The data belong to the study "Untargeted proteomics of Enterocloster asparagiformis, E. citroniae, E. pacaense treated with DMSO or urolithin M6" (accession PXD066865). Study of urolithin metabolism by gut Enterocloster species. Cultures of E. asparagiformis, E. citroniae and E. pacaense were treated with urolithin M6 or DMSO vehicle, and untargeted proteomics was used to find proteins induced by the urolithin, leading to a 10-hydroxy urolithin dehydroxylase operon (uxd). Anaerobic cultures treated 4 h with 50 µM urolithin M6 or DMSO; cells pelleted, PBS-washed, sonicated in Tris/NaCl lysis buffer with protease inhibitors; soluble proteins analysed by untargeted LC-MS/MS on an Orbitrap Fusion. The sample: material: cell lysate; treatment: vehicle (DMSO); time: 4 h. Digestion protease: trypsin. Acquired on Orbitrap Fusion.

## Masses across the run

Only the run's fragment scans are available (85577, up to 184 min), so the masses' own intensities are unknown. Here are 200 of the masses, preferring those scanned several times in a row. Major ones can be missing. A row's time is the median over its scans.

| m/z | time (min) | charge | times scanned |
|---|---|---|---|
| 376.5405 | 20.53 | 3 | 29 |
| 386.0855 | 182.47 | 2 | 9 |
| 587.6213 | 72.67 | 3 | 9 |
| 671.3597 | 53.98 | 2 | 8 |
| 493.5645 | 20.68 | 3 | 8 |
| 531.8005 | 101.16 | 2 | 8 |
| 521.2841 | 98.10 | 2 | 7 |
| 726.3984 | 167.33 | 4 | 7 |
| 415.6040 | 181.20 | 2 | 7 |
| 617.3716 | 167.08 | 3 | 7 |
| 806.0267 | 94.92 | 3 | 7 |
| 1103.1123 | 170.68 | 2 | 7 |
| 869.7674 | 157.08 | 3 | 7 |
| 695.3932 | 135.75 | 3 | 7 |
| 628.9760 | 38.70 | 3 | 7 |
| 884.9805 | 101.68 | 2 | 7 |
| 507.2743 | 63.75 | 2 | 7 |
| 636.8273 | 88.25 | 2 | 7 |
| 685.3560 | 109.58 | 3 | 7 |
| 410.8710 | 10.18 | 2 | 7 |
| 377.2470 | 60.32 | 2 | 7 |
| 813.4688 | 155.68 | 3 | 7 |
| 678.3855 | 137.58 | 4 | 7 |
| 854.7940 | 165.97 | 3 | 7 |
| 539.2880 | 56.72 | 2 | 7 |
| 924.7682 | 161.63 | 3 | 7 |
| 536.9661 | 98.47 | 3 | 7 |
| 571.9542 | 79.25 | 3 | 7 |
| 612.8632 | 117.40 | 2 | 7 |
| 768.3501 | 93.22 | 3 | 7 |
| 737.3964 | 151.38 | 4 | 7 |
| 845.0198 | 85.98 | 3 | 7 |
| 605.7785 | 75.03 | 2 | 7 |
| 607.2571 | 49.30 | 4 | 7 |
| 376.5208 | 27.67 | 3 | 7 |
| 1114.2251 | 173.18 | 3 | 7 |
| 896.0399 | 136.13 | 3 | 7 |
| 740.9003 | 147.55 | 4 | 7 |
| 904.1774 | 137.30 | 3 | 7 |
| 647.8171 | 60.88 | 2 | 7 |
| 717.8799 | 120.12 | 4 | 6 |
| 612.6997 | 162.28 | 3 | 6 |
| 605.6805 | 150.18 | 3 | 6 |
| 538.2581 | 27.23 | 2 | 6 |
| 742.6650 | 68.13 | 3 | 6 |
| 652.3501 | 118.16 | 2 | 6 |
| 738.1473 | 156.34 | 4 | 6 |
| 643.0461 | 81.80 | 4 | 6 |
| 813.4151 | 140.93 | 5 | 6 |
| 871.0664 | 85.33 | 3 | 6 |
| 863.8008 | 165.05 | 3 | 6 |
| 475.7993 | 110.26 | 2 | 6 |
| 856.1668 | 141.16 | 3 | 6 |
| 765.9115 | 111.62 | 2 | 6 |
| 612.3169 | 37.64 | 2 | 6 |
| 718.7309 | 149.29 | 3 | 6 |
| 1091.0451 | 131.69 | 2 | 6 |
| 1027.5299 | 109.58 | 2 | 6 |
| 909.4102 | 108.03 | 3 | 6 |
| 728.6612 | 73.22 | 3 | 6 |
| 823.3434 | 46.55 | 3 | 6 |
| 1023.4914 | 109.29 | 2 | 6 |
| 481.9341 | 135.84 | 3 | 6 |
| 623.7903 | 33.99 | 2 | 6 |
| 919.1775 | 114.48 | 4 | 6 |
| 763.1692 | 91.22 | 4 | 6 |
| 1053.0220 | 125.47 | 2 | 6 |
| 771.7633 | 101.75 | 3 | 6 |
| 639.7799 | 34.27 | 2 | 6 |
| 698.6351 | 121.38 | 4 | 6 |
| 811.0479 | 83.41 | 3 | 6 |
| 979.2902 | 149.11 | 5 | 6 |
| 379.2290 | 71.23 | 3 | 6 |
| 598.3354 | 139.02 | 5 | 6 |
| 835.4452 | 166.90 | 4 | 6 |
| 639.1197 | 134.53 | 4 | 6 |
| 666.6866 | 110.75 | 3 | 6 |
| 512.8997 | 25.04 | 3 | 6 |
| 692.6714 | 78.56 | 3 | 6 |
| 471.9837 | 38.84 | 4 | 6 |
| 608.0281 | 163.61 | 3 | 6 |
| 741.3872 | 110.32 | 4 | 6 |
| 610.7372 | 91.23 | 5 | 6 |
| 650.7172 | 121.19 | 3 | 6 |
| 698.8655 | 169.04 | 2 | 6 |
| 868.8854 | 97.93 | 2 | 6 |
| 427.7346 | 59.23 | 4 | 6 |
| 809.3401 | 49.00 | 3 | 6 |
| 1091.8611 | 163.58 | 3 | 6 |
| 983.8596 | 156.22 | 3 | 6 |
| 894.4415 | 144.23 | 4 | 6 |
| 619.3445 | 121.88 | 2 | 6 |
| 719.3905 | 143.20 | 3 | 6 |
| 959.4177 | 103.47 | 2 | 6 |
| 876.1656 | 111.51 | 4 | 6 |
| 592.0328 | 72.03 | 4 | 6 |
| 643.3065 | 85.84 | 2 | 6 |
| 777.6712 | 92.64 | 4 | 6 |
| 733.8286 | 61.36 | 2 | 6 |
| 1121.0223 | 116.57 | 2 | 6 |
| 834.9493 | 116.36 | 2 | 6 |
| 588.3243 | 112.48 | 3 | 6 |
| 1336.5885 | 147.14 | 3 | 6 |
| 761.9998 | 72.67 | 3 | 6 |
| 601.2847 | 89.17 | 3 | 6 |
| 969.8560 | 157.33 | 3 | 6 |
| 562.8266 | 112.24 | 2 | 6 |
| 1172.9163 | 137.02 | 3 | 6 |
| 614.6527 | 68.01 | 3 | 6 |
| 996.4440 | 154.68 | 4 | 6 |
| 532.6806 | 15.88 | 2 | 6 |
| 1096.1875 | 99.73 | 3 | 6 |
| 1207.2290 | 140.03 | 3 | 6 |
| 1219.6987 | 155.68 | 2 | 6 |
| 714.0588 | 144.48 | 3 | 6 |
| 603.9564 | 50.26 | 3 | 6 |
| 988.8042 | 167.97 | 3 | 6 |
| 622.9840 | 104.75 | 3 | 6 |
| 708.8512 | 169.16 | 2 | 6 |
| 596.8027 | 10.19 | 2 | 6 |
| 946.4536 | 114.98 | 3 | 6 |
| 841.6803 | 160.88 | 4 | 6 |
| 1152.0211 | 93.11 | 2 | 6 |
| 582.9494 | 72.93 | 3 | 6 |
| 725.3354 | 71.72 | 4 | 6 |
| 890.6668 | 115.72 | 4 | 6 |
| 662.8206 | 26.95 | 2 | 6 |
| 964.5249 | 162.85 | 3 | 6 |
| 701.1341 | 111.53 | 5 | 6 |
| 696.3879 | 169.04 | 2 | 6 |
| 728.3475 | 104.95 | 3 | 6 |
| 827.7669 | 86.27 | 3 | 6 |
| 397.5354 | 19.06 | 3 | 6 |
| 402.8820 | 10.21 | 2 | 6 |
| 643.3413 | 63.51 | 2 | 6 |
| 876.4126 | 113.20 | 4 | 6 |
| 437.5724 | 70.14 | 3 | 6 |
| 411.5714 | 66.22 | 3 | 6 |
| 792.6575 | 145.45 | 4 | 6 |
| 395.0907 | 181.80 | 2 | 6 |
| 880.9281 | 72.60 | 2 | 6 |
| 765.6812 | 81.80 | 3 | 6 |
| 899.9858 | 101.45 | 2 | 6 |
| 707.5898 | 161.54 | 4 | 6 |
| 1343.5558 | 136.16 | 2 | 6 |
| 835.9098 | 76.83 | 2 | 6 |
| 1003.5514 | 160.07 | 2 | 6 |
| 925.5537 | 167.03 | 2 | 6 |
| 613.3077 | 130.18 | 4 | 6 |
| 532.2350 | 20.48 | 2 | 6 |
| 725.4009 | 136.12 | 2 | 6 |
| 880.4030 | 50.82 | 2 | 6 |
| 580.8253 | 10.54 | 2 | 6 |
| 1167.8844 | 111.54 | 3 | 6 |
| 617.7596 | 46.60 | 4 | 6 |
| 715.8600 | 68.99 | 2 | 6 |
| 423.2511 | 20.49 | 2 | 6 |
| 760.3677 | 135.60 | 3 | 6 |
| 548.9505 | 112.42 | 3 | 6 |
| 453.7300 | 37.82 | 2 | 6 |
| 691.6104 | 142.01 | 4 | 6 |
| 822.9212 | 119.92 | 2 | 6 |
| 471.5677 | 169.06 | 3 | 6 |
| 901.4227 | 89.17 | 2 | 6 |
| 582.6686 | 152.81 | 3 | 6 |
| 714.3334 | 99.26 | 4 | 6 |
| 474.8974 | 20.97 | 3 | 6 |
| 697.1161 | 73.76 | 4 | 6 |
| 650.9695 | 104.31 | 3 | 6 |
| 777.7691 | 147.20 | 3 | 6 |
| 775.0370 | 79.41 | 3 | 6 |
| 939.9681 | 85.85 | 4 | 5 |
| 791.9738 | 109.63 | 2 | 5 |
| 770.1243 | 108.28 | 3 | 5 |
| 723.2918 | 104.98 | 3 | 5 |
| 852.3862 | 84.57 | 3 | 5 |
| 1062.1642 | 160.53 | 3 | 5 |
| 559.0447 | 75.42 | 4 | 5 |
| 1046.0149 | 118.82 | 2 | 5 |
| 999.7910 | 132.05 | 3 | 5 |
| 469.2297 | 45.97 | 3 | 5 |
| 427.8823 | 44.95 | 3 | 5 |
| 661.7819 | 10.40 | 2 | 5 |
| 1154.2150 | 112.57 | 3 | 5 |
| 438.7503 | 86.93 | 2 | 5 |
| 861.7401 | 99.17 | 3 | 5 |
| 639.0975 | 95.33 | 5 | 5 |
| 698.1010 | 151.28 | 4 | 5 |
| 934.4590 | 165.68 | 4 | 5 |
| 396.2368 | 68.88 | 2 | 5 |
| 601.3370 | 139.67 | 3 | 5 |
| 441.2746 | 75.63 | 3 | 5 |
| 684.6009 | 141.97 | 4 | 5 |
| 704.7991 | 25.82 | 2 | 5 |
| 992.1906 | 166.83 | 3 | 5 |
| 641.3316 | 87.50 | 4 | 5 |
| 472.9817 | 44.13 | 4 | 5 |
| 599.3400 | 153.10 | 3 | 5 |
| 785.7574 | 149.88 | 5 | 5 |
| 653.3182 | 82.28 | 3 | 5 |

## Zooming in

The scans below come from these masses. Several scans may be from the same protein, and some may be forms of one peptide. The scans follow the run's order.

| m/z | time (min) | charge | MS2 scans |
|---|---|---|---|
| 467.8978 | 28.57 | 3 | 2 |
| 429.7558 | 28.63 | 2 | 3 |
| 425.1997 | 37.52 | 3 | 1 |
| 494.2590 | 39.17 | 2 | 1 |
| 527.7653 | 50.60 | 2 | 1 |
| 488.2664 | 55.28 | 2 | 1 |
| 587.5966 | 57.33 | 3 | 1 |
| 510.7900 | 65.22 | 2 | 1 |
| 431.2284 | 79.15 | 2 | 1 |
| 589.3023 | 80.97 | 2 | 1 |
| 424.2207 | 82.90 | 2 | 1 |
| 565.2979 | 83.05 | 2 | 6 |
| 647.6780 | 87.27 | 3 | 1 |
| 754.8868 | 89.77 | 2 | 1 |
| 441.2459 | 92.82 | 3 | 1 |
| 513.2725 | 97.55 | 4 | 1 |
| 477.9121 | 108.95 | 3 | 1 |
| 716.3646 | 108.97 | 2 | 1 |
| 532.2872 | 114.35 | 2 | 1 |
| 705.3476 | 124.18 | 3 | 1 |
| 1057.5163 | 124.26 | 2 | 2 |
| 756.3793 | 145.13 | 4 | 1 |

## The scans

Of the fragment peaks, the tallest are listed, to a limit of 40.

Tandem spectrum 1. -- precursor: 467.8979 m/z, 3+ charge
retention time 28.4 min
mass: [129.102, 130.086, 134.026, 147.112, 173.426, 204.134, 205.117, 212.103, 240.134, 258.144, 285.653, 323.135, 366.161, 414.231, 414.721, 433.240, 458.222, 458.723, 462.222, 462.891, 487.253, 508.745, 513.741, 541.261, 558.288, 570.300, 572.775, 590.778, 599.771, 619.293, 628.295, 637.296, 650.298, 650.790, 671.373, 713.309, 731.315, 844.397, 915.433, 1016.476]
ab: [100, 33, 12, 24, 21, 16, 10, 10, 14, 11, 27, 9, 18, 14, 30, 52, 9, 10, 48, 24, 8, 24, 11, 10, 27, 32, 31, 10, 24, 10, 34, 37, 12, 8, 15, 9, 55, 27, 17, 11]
Best match: KEGATAIC[+58.0055]HGATGK (fairly high, 90%)
From: Argininosuccinate synthase (argG, A0A3E2VKC2, Enterocloster citroniae)
Annotation: 129.102 y1-H2O | 130.086 y1-NH3 | 147.112 y1 | 204.134 y2 | 240.134 b2-H2O | 258.144 b2 | 285.653 y6(2+) | 366.161 y7(2+) | 433.240 y5 | 458.222 y9(2+) | 462.222 precursor-NH3(3+) | 487.253 b5 | 508.745 y10(2+) | 513.741 b10(2+) | 541.261 b6-NH3 | 558.288 b6 | 570.300 y6 | 572.775 y12(2+) | 590.778 b12-H2O(2+) | 628.295 b13(2+) | 637.296 y13(2+) | 671.373 b7 | 713.309 y7-H2O | 731.315 y7 | 844.397 y8 | 915.433 y9 | 1016.476 y10

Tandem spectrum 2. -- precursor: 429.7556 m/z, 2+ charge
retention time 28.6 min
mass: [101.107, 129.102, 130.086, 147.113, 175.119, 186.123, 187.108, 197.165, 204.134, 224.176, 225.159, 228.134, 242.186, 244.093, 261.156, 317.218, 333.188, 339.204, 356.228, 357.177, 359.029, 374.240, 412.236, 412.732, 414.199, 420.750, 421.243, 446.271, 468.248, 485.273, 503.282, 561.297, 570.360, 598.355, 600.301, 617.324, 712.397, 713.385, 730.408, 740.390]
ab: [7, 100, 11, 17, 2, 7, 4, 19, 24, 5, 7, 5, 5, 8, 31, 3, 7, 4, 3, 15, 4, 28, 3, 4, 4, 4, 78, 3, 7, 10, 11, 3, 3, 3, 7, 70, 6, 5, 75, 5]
Best match: KLNELGGK (high, 99%)
From: Argininosuccinate synthase (argG, A0A3E2VKC2, Enterocloster citroniae)
Annotation: 101.107 a1 | 129.102 y1-H2O | 130.086 y1-NH3 | 147.113 y1 | 186.123 y2-H2O | 187.108 y2-NH3 | 204.134 y2 | 224.176 b2-H2O | 225.159 b2-NH3 | 228.134 int. LN | 242.186 b2 | 244.093 int. NE | 261.156 y3 | 339.204 b3-NH3 | 356.228 b3 | 357.177 int. LNE | 374.240 y4 | 414.199 int. NELG | 420.750 precursor-H2O(2+) | 421.243 precursor-NH3(2+) | 468.248 b4-NH3 | 485.273 b4 | 503.282 y5 | 570.360 a5 | 598.355 b5 | 600.301 y6-NH3 | 617.324 y6 | 712.397 b7 | 713.385 y7-NH3 | 730.408 y7

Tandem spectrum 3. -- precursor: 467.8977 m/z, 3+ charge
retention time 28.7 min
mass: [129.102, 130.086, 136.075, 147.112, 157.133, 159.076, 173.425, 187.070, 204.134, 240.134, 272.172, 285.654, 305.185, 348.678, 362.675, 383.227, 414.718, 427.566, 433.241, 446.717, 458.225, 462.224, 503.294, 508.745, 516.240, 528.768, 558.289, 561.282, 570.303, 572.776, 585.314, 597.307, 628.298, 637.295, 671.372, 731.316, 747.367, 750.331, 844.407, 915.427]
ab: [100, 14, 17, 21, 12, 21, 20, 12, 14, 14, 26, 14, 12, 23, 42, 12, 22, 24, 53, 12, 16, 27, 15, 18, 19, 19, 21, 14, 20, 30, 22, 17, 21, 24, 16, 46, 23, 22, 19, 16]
The same precursor as scan 1 and at about the same time. Shared peaks include scan 1's y6(2+), y7, y8, y9, y9(2+), y10(2+), y12(2+) and y13(2+).
Best match: KEGATAIC[+58.0055]HGATGK (fairly high, 90%)
From: Argininosuccinate synthase (argG, A0A3E2VKC2, Enterocloster citroniae)
Annotation: 129.102 y1-H2O | 130.086 y1-NH3 | 147.112 y1 | 159.076 int. TG | 187.070 int. EG | 204.134 y2 | 240.134 b2-H2O | 285.654 y6(2+) | 305.185 y3 | 433.241 y5 | 458.225 y9(2+) | 462.224 precursor-NH3(3+) | 508.745 y10(2+) | 558.289 b6 | 570.303 y6 | 572.776 y12(2+) | 628.298 b13(2+) | 637.295 y13(2+) | 671.372 b7 | 731.316 y7 | 844.407 y8 | 915.427 y9

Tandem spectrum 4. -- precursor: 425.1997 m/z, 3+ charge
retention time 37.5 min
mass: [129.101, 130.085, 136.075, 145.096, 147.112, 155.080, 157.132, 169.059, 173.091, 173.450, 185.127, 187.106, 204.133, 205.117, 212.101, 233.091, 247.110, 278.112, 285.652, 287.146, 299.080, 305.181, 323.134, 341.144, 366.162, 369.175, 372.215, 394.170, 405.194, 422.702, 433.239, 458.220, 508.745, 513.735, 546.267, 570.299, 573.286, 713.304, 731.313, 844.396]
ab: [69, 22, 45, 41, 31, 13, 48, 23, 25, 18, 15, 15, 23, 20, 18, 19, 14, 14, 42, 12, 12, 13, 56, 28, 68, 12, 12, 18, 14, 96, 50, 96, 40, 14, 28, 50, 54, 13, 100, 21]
Against scan 3, the neutral mass is about 128.09 Da lighter. Shared peaks include scan 3's y3, y5, y6, y6(2+), y7, y8, y9(2+) and y10(2+).
Best match: EGATAIC[+58.0055]HGATGK (fairly high, 90%)
From: Argininosuccinate synthase (argG, A0A3E2VKC2, Enterocloster citroniae)
Annotation: 129.101 y1-H2O | 130.085 y1-NH3 | 145.096 int. AT-CO | 147.112 y1 | 155.080 int. AT-H2O | 157.132 int. AI-CO | 169.059 b2-H2O | 173.091 int. AT | 185.127 int. AI | 187.106 y2-NH3 | 204.133 y2 | 285.652 y6(2+) | 299.080 int. C[+58.0055]H | 305.181 y3 | 341.144 b4-H2O | 366.162 y7(2+) | 422.702 y8(2+) | 433.239 y5 | 458.220 y9(2+) | 508.745 y10(2+) | 570.299 y6 | 713.304 y7-H2O | 731.313 y7 | 844.396 y8

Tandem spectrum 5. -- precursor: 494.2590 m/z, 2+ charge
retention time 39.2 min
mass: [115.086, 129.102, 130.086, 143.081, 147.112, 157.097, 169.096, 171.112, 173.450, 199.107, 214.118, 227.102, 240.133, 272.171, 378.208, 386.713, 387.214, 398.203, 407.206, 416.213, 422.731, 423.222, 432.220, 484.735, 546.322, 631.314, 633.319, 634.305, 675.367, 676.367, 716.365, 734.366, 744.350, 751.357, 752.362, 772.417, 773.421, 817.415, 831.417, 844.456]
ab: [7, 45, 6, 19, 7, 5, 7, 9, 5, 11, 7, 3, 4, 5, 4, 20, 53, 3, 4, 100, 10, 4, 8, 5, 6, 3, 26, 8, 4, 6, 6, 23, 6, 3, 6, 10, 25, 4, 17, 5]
Best match: GVPTSVNGEK (fairly high, 85%); another sequence or form (very low, 15%)
From: Argininosuccinate synthase (argG, A0A3E2VKC2, Enterocloster citroniae)
Annotation: 129.102 a2 | 130.086 y1-NH3 | 147.112 y1 | 157.097 b2 | 171.112 int. PT-CO | 199.107 int. PT | 407.206 y8-H2O(2+) | 416.213 y8(2+) | 633.319 y6 | 734.366 y7 | 831.417 y8
Probably co-isolated: AAAPETLQGK (2+), giving 143.081 b2 | 214.118 b3 | 546.322 y5 | 675.367 y6 | 772.417 y7

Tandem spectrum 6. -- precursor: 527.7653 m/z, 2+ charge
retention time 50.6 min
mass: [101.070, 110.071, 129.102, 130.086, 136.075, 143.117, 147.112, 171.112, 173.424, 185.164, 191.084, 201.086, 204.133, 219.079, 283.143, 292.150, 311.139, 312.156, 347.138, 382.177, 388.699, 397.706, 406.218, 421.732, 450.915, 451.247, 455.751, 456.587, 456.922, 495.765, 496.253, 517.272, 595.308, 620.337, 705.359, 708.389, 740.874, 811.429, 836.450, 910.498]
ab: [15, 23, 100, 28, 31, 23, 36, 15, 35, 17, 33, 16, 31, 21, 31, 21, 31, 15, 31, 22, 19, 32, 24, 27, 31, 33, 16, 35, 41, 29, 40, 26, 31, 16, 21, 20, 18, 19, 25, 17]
Best match: M[+15.9949]AQIVYEGK (high, 99%)
From: Argininosuccinate synthase (argG, A0A3E2VKC2, Enterocloster citroniae)
Annotation: 101.070 imm Q | 129.102 y1-H2O | 130.086 y1-NH3 | 136.075 imm Y | 147.112 y1 | 191.084 a2 | 204.133 y2 | 219.079 b2 | 347.138 b3 | 495.765 precursor-CH4SO(2+) | 595.308 y5 | 708.389 y6 | 836.450 y7

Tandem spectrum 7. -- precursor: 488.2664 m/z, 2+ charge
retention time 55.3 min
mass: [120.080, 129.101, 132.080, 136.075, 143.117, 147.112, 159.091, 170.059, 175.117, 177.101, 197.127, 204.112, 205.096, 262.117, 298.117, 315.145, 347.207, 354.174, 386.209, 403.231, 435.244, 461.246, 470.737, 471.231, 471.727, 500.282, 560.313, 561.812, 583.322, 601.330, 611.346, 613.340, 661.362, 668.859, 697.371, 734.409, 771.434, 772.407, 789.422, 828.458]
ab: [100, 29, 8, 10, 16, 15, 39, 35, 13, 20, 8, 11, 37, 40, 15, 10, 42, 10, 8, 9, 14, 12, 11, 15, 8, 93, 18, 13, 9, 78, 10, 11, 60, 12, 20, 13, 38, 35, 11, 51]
Best match: FGGITPGAQK (high, 99%)
From: Membrane protease subunit (Stomatin/prohibitin family) (ABID13_001710, A0ABV2FVP6, Enterocloster citroniae)
Annotation: 120.080 imm F | 129.101 y1-H2O | 147.112 y1 | 177.101 a2 | 205.096 b2 | 262.117 b3 | 354.174 int. PGAQ | 386.209 y4-NH3 | 403.231 y4 | 500.282 y5 | 583.322 y6-H2O | 601.330 y6 | 771.434 y8 | 828.458 y9

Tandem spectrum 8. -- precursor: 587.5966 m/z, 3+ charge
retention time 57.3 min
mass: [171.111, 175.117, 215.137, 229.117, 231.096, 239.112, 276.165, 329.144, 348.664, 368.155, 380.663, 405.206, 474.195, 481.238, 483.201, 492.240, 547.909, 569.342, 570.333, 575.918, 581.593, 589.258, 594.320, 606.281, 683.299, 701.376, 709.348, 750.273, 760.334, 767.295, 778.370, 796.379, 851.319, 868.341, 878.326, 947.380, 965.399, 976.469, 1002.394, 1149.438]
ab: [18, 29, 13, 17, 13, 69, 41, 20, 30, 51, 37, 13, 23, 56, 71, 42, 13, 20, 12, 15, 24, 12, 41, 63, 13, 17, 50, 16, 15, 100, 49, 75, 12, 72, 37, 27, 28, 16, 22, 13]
Best match: THELIDSPTC[+58.0055]NSETR (fairly high, 90%)
From: Molecular chaperone Hsp90 (CLOSTASPAR_02932, C0D0Z5, [Clostridium] asparagiforme)
Annotation: 175.117 y1 | 229.117 int. ID | 231.096 int. ET | 239.112 b2 | 276.165 y2 | 368.155 b3 | 405.206 y3 | 474.195 y8-H2O(2+) | 481.238 b4 | 483.201 y8(2+) | 492.240 y4 | 581.593 precursor-H2O(3+) | 589.258 y5-NH3 | 594.320 b5 | 606.281 y5 | 709.348 b6 | 750.273 y6-NH3 | 767.295 y6 | 778.370 b7-H2O | 796.379 b7 | 851.319 y7-NH3 | 868.341 y7 | 947.380 y8-H2O | 965.399 y8 | 976.469 b9-H2O | 1149.438 y10-H2O

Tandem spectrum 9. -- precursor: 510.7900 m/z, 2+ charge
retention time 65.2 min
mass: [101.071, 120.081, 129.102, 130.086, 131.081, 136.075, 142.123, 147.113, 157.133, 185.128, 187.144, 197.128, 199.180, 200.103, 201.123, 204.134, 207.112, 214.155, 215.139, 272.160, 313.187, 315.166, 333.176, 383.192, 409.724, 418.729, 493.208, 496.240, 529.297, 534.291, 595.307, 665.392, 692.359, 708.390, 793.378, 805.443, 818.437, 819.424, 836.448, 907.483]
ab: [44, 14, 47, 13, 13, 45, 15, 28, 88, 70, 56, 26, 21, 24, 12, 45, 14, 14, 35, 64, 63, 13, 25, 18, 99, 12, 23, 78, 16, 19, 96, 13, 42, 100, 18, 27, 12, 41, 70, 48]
Best match: LAQIVYEGK (high, 99%)
From: a variant or close relative of Argininosuccinate synthase (argG, A0A3E2VKC2, Enterocloster citroniae)
Annotation: 101.071 imm Q | 129.102 y1-H2O | 130.086 y1-NH3 | 136.075 imm Y | 147.113 y1 | 157.133 a2 | 185.128 b2 | 200.103 int. AQ | 204.134 y2 | 313.187 b3 | 315.166 y3-H2O | 333.176 y3 | 409.724 y7-H2O(2+) | 418.729 y7(2+) | 496.240 y4 | 595.307 y5 | 708.390 y6 | 818.437 y7-H2O | 819.424 y7-NH3 | 836.448 y7 | 907.483 y8

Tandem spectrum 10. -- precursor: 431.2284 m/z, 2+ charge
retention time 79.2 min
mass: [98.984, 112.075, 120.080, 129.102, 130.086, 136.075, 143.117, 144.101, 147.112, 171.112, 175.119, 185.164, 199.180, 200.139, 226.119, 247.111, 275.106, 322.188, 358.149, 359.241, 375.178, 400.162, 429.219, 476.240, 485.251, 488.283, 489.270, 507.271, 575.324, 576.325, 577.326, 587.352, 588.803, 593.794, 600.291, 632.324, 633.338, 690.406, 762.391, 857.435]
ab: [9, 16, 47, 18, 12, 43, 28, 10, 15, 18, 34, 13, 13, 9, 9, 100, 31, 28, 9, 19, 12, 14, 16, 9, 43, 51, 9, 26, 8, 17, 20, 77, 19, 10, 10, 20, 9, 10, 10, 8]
Best match: C[+58.0055]LVEIAR (medium, 70%); another sequence or form (very low, 30%)
From: Argininosuccinate synthase (argG, A0A3E2VKC2, Enterocloster citroniae), if the peptide is right
Annotation: 175.119 y1 | 247.111 a2 | 275.106 b2 | 359.241 y3 | 488.283 y4 | 587.352 y5

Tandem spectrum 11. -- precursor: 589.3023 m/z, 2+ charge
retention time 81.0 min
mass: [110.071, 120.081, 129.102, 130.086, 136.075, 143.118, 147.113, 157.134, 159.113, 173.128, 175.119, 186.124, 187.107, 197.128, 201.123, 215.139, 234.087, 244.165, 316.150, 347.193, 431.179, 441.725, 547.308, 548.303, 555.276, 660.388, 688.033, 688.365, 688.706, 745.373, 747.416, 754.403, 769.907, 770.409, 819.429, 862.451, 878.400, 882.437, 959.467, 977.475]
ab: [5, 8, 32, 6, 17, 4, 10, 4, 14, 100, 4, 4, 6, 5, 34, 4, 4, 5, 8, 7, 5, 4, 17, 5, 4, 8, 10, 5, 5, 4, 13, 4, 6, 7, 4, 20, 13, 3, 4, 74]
Best match: SLDDSISLAEK (high, 99%)
From: Pyrimidine-nucleoside phosphorylase (ABID13_001051, A0AA41FHG0, Enterocloster citroniae)
Annotation: 129.102 y1-H2O | 130.086 y1-NH3 | 147.113 y1 | 173.128 a2 | 201.123 b2 | 316.150 b3 | 347.193 y3 | 431.179 b4 | 547.308 y5 | 660.388 y6 | 862.451 y8 | 959.467 y9-H2O | 977.475 y9

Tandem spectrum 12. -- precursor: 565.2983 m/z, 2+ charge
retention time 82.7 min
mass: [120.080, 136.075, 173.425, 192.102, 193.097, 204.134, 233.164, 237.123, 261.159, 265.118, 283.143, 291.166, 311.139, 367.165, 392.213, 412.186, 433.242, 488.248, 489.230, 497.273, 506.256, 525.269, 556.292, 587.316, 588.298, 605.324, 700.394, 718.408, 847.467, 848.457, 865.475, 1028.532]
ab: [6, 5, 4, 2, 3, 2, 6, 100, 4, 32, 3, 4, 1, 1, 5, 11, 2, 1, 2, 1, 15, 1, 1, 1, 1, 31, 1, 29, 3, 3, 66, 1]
Best match: TYKLSFEGGK (fairly high, 90%)
From: Beta-lactamase (CLOSTASPAR_03170, C0D1N2, [Clostridium] asparagiforme)
Annotation: 120.080 imm F | 136.075 imm Y | 204.134 y2 | 237.123 a2 | 265.118 b2 | 433.242 y8(2+) | 506.256 y9-NH3(2+) | 556.292 precursor-H2O(2+) | 847.467 y8-H2O | 848.457 y8-NH3 | 865.475 y8 | 1028.532 y9

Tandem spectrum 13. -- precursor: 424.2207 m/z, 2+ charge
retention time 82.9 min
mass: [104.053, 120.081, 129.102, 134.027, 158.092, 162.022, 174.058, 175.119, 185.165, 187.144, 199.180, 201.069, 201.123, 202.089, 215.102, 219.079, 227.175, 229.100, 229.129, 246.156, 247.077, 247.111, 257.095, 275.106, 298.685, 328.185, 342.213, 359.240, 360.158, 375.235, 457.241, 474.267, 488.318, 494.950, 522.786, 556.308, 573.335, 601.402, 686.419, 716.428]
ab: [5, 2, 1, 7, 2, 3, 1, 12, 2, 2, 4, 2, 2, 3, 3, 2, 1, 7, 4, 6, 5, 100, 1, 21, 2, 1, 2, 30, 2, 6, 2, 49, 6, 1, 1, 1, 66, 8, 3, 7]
Best match: C[+58.0055]LVDIAR (fairly high, 90%)
From: a variant or close relative of Argininosuccinate synthase (argG, A0A3E2VKC2, Enterocloster citroniae)
Annotation: 134.027 a1 | 158.092 y1-NH3 | 175.119 y1 | 215.102 int. VD | 229.129 y2-NH3 | 246.156 y2 | 247.111 a2 | 257.095 b2-H2O | 275.106 b2 | 328.185 int. LVD | 342.213 y3-NH3 | 359.240 y3 | 457.241 y4-NH3 | 474.267 y4 | 556.308 y5-NH3 | 573.335 y5 | 686.419 y6

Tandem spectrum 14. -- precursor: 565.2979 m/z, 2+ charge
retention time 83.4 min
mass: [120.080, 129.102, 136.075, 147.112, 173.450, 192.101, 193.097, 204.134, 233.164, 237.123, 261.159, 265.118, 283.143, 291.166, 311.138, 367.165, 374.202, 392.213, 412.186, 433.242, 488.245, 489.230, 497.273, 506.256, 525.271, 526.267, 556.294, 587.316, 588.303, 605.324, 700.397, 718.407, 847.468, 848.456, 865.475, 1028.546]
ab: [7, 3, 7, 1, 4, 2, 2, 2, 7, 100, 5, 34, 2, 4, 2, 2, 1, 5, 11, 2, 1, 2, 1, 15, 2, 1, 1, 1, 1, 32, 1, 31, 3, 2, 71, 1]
The same precursor as scan 12. The peaks in common include scan 12's b2, y2, y8, y8(2+) and y9.
Best match: TYKLSFEGGK (high, 98%)
From: Beta-lactamase (CLOSTASPAR_03170, C0D1N2, [Clostridium] asparagiforme)
Annotation: 120.080 imm F | 129.102 y1-H2O | 136.075 imm Y | 147.112 y1 | 204.134 y2 | 237.123 a2 | 265.118 b2 | 433.242 y8(2+) | 506.256 y9-NH3(2+) | 556.294 precursor-H2O(2+) | 847.468 y8-H2O | 848.456 y8-NH3 | 865.475 y8 | 1028.546 y9

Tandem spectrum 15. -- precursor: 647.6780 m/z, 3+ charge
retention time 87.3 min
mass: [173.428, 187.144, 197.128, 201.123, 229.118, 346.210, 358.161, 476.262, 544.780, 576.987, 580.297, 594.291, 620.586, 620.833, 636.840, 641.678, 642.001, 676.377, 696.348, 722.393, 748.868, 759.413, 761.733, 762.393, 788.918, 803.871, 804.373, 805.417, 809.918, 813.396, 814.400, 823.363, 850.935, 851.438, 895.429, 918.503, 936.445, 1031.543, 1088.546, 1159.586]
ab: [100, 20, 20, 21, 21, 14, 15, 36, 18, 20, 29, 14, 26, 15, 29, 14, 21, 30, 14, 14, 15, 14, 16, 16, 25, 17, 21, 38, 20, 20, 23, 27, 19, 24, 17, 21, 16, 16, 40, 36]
Best match: GLGHTGGTVDKLESIPGFR (fairly high, 90%)
From: Pyrimidine-nucleoside phosphorylase (ABID13_001051, A0AA41FHG0, Enterocloster citroniae)
Annotation: 476.262 y4 | 641.678 precursor-H2O(3+) | 642.001 precursor-NH3(3+) | 676.377 y6 | 762.393 b9-H2O | 788.918 y15(2+) | 805.417 y7 | 895.429 b10 | 918.503 y8

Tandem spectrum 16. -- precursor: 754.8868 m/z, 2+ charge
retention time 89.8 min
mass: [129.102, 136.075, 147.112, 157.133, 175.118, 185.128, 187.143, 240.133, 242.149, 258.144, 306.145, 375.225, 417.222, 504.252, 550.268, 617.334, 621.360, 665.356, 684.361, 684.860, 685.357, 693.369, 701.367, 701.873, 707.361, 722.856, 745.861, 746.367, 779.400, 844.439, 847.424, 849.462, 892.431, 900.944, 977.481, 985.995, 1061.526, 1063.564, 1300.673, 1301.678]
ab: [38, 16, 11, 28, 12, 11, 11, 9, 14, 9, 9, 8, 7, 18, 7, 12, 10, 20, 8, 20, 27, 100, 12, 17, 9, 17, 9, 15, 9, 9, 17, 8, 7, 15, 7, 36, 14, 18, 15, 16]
Best match: [+42.0106]-M[+15.9949]QKDVLDFVVEK (fairly high, 85%); another sequence or form (very low, 15%)
From: Molecular chaperone Hsp90 (CLOSTASPAR_02932, C0D0Z5, [Clostridium] asparagiforme)
Annotation: 129.102 y1-H2O | 147.112 y1 | 258.144 y2-H2O | 375.225 y3 | 621.360 y5 | 746.367 precursor-NH3(2+) | 849.462 y7 | 1063.564 y9

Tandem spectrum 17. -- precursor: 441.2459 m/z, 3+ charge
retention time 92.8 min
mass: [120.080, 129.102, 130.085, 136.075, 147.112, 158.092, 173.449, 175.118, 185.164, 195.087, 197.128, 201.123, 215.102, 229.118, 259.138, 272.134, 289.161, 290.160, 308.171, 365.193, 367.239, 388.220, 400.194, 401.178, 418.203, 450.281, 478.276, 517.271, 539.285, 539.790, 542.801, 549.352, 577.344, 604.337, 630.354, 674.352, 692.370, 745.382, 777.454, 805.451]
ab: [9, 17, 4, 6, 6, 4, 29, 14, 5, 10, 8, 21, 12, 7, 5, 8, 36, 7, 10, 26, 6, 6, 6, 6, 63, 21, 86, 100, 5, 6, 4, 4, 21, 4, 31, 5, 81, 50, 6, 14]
Best match: HGIGIVDIVENR (high, 99%)
From: Argininosuccinate synthase (argG, A0A3E2VKC2, Enterocloster citroniae)
Annotation: 158.092 y1-NH3 | 175.118 y1 | 195.087 b2 | 201.123 int. DI-CO | 215.102 int. VD | 229.118 int. DI | 259.138 y4(2+) | 272.134 y2-NH3 | 289.161 y2 | 290.160 b3-H2O | 308.171 b3 | 365.193 b4 | 400.194 y3-H2O | 401.178 y3-NH3 | 418.203 y3 | 450.281 a5 | 478.276 b5 | 517.271 y4 | 549.352 a6 | 577.344 b6 | 630.354 y5 | 692.370 b7 | 745.382 y6 | 777.454 a8 | 805.451 b8

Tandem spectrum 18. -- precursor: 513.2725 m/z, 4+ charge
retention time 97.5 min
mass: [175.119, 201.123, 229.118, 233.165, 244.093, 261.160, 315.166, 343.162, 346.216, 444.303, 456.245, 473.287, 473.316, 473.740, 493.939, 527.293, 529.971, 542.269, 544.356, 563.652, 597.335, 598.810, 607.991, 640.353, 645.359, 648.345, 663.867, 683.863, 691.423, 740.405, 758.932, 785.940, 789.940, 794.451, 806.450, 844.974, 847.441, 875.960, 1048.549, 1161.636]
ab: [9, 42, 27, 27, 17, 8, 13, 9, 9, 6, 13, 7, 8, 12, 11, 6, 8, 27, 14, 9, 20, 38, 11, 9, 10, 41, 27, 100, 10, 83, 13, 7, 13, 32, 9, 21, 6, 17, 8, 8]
Best match: VEAGDVLAVLHGSDQDRIR (high, 99%)
From: Pyrimidine-nucleoside phosphorylase (ABID13_001051, A0AA41FHG0, Enterocloster citroniae)
Annotation: 175.119 y1 | 201.123 a2 | 229.118 b2 | 244.093 int. DQ | 343.162 int. AGDV | 444.303 y3 | 456.245 y12(3+) | 473.740 y8(2+) | 493.939 y13(3+) | 542.269 y9(2+) | 598.810 y10(2+) | 607.991 y17(3+) | 648.345 y11(2+) | 683.863 y12(2+) | 740.405 y13(2+) | 789.940 y14(2+) | 875.960 y16(2+) | 1161.636 b12
Probably co-isolated: IFTTANLKLNQDFAGLKR (4+), giving 261.160 b2 | 473.316 y4 | 544.356 y5 | 691.423 y6 | 806.450 y7 | 1048.549 y9

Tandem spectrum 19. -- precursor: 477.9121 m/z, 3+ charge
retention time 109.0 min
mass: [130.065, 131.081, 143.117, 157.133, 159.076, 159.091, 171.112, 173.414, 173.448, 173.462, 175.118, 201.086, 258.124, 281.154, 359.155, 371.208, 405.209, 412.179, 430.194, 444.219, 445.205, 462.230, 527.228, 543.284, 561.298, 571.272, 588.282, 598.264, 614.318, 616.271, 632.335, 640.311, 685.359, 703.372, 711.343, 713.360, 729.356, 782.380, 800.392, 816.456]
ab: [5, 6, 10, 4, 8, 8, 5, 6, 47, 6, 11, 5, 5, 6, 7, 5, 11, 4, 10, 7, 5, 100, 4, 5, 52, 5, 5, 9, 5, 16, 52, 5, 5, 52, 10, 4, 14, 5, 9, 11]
Best match: ASAEAWLAAVGTER (high, 99%)
From: Molecular chaperone Hsp90 (CLOSTASPAR_02932, C0D0Z5, [Clostridium] asparagiforme)
Annotation: 131.081 a2 | 143.117 int. AV-CO | 159.076 b2 | 159.091 imm W | 171.112 int. AV | 175.118 y1 | 201.086 int. AE | 258.124 int. AW | 281.154 y5(2+) | 359.155 b4 | 371.208 int. AWL | 405.209 y3 | 412.179 b5-H2O | 430.194 b5 | 444.219 y4-H2O | 445.205 y4-NH3 | 462.230 y4 | 543.284 y5-H2O | 561.298 y5 | 598.264 b6-H2O | 616.271 b6 | 632.335 y6 | 685.359 y7-H2O | 703.372 y7 | 711.343 b7-H2O | 729.356 b7 | 782.380 b8-H2O | 800.392 b8 | 816.456 y8

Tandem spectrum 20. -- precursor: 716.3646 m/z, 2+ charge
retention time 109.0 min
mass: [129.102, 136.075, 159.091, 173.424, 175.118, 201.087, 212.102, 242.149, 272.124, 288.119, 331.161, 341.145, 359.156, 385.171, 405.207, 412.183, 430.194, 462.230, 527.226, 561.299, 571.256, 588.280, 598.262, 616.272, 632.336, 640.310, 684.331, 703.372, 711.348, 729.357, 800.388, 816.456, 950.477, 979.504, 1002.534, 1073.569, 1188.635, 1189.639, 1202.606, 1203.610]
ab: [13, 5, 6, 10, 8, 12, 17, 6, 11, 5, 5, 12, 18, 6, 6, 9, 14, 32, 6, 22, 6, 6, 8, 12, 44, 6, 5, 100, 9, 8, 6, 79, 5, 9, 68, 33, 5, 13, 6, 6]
Same neutral mass as scan 19, at another charge and at about the same time. Recurring here: that scan's b8, y1, y3, y4, y5, y6, y7 and y8.
Best match: ASAEAWLAAVGTER (high, 99%)
From: Molecular chaperone Hsp90 (CLOSTASPAR_02932, C0D0Z5, [Clostridium] asparagiforme)
Annotation: 159.091 imm W | 175.118 y1 | 201.087 int. AE | 212.102 b3-H2O | 242.149 int. AAV | 272.124 int. AEA | 288.119 int. SAE | 331.161 a4 | 341.145 b4-H2O | 359.156 b4 | 405.207 y3 | 412.183 b5-H2O | 430.194 b5 | 462.230 y4 | 561.299 y5 | 588.280 a6 | 598.262 b6-H2O | 616.272 b6 | 632.336 y6 | 703.372 y7 | 711.348 b7-H2O | 729.357 b7 | 800.388 b8 | 816.456 y8 | 1002.534 y9 | 1073.569 y10 | 1202.606 y11 | 1203.610 y11 13C

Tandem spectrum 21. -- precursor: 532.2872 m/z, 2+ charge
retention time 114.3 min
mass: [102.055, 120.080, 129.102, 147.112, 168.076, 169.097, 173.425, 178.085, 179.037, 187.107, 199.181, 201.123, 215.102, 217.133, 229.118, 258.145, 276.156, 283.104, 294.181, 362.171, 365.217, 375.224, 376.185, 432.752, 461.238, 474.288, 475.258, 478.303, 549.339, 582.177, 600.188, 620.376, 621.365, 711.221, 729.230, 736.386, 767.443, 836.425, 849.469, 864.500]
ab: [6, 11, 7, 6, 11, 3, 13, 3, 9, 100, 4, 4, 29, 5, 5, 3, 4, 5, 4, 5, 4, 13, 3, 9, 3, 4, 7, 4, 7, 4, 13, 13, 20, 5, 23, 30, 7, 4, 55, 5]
Relative to scan 16, this peptide measures about 445.20 Da lighter. The peaks in common include that scan's y1, y3, y5 and y7.
Best match: DVLDFVVEK (high, 99%)
From: Molecular chaperone Hsp90 (CLOSTASPAR_02932, C0D0Z5, [Clostridium] asparagiforme)
Annotation: 102.055 imm E | 120.080 imm F | 129.102 y1-H2O | 147.112 y1 | 187.107 a2 | 201.123 int. LD-CO | 215.102 b2 | 229.118 int. LD | 258.145 y2-H2O | 276.156 y2 | 362.171 int. DFV | 375.224 y3 | 376.185 int. LDF | 461.238 int. DFVV | 474.288 y4 | 621.365 y5 | 736.386 y6 | 849.469 y7

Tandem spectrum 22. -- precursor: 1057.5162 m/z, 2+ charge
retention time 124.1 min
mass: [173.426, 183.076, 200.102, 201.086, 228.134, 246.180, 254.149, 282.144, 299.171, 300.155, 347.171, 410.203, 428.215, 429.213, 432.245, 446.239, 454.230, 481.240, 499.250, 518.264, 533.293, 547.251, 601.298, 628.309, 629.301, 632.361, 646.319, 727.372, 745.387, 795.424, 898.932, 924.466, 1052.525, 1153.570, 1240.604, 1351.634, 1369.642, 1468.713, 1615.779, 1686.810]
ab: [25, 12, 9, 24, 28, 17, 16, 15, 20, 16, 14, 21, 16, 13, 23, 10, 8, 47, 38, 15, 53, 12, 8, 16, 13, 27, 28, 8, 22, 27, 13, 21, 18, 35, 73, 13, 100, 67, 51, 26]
Best match: EAVQAFVESTQEYVTGEVK (high, 99%)
From: Argininosuccinate synthase (argG, A0A3E2VKC2, Enterocloster citroniae)
Annotation: 183.076 b2-H2O | 200.102 int. QA | 201.086 b2 | 228.134 int. VQ | 246.180 y2 | 282.144 b3-H2O | 299.171 int. AVQ | 300.155 b3 | 347.171 int. QAF | 410.203 b4-H2O | 428.215 b4 | 432.245 y4 | 446.239 int. VQAF | 481.240 b5-H2O | 499.250 b5 | 533.293 y5 | 628.309 b6-H2O | 632.361 y6 | 646.319 b6 | 727.372 b7-H2O | 745.387 b7 | 795.424 y7 | 898.932 y16-H2O(2+) | 924.466 y8 | 1052.525 y9 | 1153.570 y10 | 1240.604 y11 | 1351.634 y12-H2O | 1369.642 y12 | 1468.713 y13 | 1615.779 y14 | 1686.810 y15

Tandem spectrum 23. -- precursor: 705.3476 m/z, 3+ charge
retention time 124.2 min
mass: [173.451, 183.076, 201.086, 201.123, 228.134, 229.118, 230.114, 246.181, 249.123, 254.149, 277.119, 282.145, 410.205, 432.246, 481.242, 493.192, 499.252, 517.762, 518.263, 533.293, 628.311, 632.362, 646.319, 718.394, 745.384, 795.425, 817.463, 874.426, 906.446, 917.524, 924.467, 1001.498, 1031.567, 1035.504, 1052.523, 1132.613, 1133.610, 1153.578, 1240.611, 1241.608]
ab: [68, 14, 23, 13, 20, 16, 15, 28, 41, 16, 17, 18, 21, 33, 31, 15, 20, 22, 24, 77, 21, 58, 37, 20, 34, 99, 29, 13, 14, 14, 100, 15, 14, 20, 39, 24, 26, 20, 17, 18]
The same neutral mass as scan 22, in a different charge state and at about the same time. The peaks in common include that scan's y4, y5, y6, y7, y8, y9, y10 and y11.
Best match: EAVQAFVESTQEYVTGEVK (high, 99%)
From: Argininosuccinate synthase (argG, A0A3E2VKC2, Enterocloster citroniae)
Annotation: 183.076 b2-H2O | 201.086 b2 | 201.123 int. VT | 228.134 int. VQ | 229.118 int. VE | 230.114 int. TQ | 246.181 y2 | 282.145 b3-H2O | 410.205 b4-H2O | 432.246 y4 | 481.242 b5-H2O | 499.252 b5 | 517.762 y9-H2O(2+) | 518.263 y9-H2O(2+) 13C | 533.293 y5 | 628.311 b6-H2O | 632.362 y6 | 646.319 b6 | 745.384 b7 | 795.425 y7 | 874.426 b8 | 924.467 y8 | 1035.504 y9-NH3 | 1052.523 y9 | 1153.578 y10 | 1240.611 y11 | 1241.608 y11 13C

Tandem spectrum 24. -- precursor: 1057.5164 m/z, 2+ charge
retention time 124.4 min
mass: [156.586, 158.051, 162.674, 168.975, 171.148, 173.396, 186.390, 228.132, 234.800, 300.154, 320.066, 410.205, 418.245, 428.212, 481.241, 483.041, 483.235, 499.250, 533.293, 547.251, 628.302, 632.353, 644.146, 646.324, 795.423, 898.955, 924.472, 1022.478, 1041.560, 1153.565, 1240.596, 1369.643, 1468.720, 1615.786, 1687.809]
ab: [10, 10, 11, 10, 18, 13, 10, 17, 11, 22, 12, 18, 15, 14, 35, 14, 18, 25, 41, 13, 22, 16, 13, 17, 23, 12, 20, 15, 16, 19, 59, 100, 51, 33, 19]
The same precursor as scan 22 and at about the same time. The peaks in common include scan 22's y6, y7, y8, y10, y11, y12, y13 and y14.
Best match: EAVQAFVESTQEYVTGEVK (high, 99%)
From: Argininosuccinate synthase (argG, A0A3E2VKC2, Enterocloster citroniae)
Annotation: 228.132 int. VQ | 300.154 b3 | 410.205 b4-H2O | 428.212 b4 | 481.241 b5-H2O | 499.250 b5 | 533.293 y5 | 628.302 b6-H2O | 632.353 y6 | 646.324 b6 | 795.423 y7 | 924.472 y8 | 1153.565 y10 | 1240.596 y11 | 1369.643 y12 | 1468.720 y13 | 1615.786 y14

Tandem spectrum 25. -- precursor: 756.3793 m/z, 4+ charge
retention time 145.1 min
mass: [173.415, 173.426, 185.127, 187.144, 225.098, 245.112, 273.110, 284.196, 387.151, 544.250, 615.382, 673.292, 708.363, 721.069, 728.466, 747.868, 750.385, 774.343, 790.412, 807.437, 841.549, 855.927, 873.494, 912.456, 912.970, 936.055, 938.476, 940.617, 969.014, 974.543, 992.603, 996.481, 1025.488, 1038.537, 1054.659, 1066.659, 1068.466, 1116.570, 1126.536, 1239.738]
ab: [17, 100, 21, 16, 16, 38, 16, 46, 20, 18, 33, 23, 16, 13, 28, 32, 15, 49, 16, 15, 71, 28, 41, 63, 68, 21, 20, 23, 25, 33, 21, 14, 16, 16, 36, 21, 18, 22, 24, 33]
Best match: SHGVYETPGGTILMEAHQQLEELVLDR (fairly high, 90%)
From: Argininosuccinate synthase (argG, A0A3E2VKC2, Enterocloster citroniae)
Annotation: 225.098 b2 | 544.250 b5 | 615.382 y5 | 673.292 b6 | 750.385 y20(3+) | 774.343 b7 | 790.412 y13(2+) | 855.927 y14(2+) | 912.456 y15(2+) | 969.014 y16(2+) | 1068.466 b11-H2O | 1116.570 y20-NH3(2+)

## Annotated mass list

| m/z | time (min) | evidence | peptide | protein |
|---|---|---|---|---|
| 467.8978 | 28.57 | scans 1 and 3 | KEGATAIC[+58.0055]HGATGK | argG |
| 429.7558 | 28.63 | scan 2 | KLNELGGK | argG |
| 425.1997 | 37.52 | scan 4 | EGATAIC[+58.0055]HGATGK | argG |
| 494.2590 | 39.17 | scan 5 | GVPTSVNGEK | argG |
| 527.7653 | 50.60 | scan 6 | M[+15.9949]AQIVYEGK | argG |
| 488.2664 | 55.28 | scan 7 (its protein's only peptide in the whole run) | FGGITPGAQK | Membrane protease subunit (Stomatin/prohibitin family) (A0ABV2FVP6) (rests on one peptide) |
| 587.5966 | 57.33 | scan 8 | THELIDSPTC[+58.0055]NSETR | Molecular chaperone Hsp90 (C0D0Z5) |
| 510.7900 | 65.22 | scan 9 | LAQIVYEGK | a variant or close relative of argG |
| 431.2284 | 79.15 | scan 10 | C[+58.0055]LVEIAR (uncertain) | argG, if the peptide is right |
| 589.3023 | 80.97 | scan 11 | SLDDSISLAEK | Pyrimidine-nucleoside phosphorylase (A0AA41FHG0) |
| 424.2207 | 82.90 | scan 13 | C[+58.0055]LVDIAR | a variant or close relative of argG |
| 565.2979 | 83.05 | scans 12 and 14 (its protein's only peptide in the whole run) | TYKLSFEGGK | Beta-lactamase (C0D1N2) (rests on one peptide) |
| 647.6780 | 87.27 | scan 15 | GLGHTGGTVDKLESIPGFR | Pyrimidine-nucleoside phosphorylase (A0AA41FHG0) |
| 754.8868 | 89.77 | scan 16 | [+42.0106]-M[+15.9949]QKDVLDFVVEK | Molecular chaperone Hsp90 (C0D0Z5) |
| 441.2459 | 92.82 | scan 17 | HGIGIVDIVENR | argG |
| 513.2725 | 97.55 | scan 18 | VEAGDVLAVLHGSDQDRIR | Pyrimidine-nucleoside phosphorylase (A0AA41FHG0) |
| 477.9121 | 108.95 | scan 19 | ASAEAWLAAVGTER | Molecular chaperone Hsp90 (C0D0Z5) |
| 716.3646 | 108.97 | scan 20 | ASAEAWLAAVGTER | Molecular chaperone Hsp90 (C0D0Z5) |
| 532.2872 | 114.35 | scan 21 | DVLDFVVEK | Molecular chaperone Hsp90 (C0D0Z5) |
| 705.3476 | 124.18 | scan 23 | EAVQAFVESTQEYVTGEVK | argG |
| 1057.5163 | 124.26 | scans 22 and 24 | EAVQAFVESTQEYVTGEVK | argG |
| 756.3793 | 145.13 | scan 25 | SHGVYETPGGTILMEAHQQLEELVLDR | argG |

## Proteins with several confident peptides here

- Scans 1, 2, 3, 4, 5, 6, 9, 13, 17, 22, 23, 24 and 25: 10 peptides of Argininosuccinate synthase (argG, A0A3E2VKC2, Enterocloster citroniae) or of its close relatives. Scan 10 may belong here too.
- Scans 8, 16, 19, 20 and 21: 4 peptides of Molecular chaperone Hsp90 (CLOSTASPAR_02932, C0D0Z5, [Clostridium] asparagiforme). These scans cover residues 1-41 of its 119 residues.
- Scans 11, 15 and 18: 3 peptides of Pyrimidine-nucleoside phosphorylase (ABID13_001051, A0AA41FHG0, Enterocloster citroniae). These scans cover residues 113-131, 210-220 and 387-405 of its 441 residues.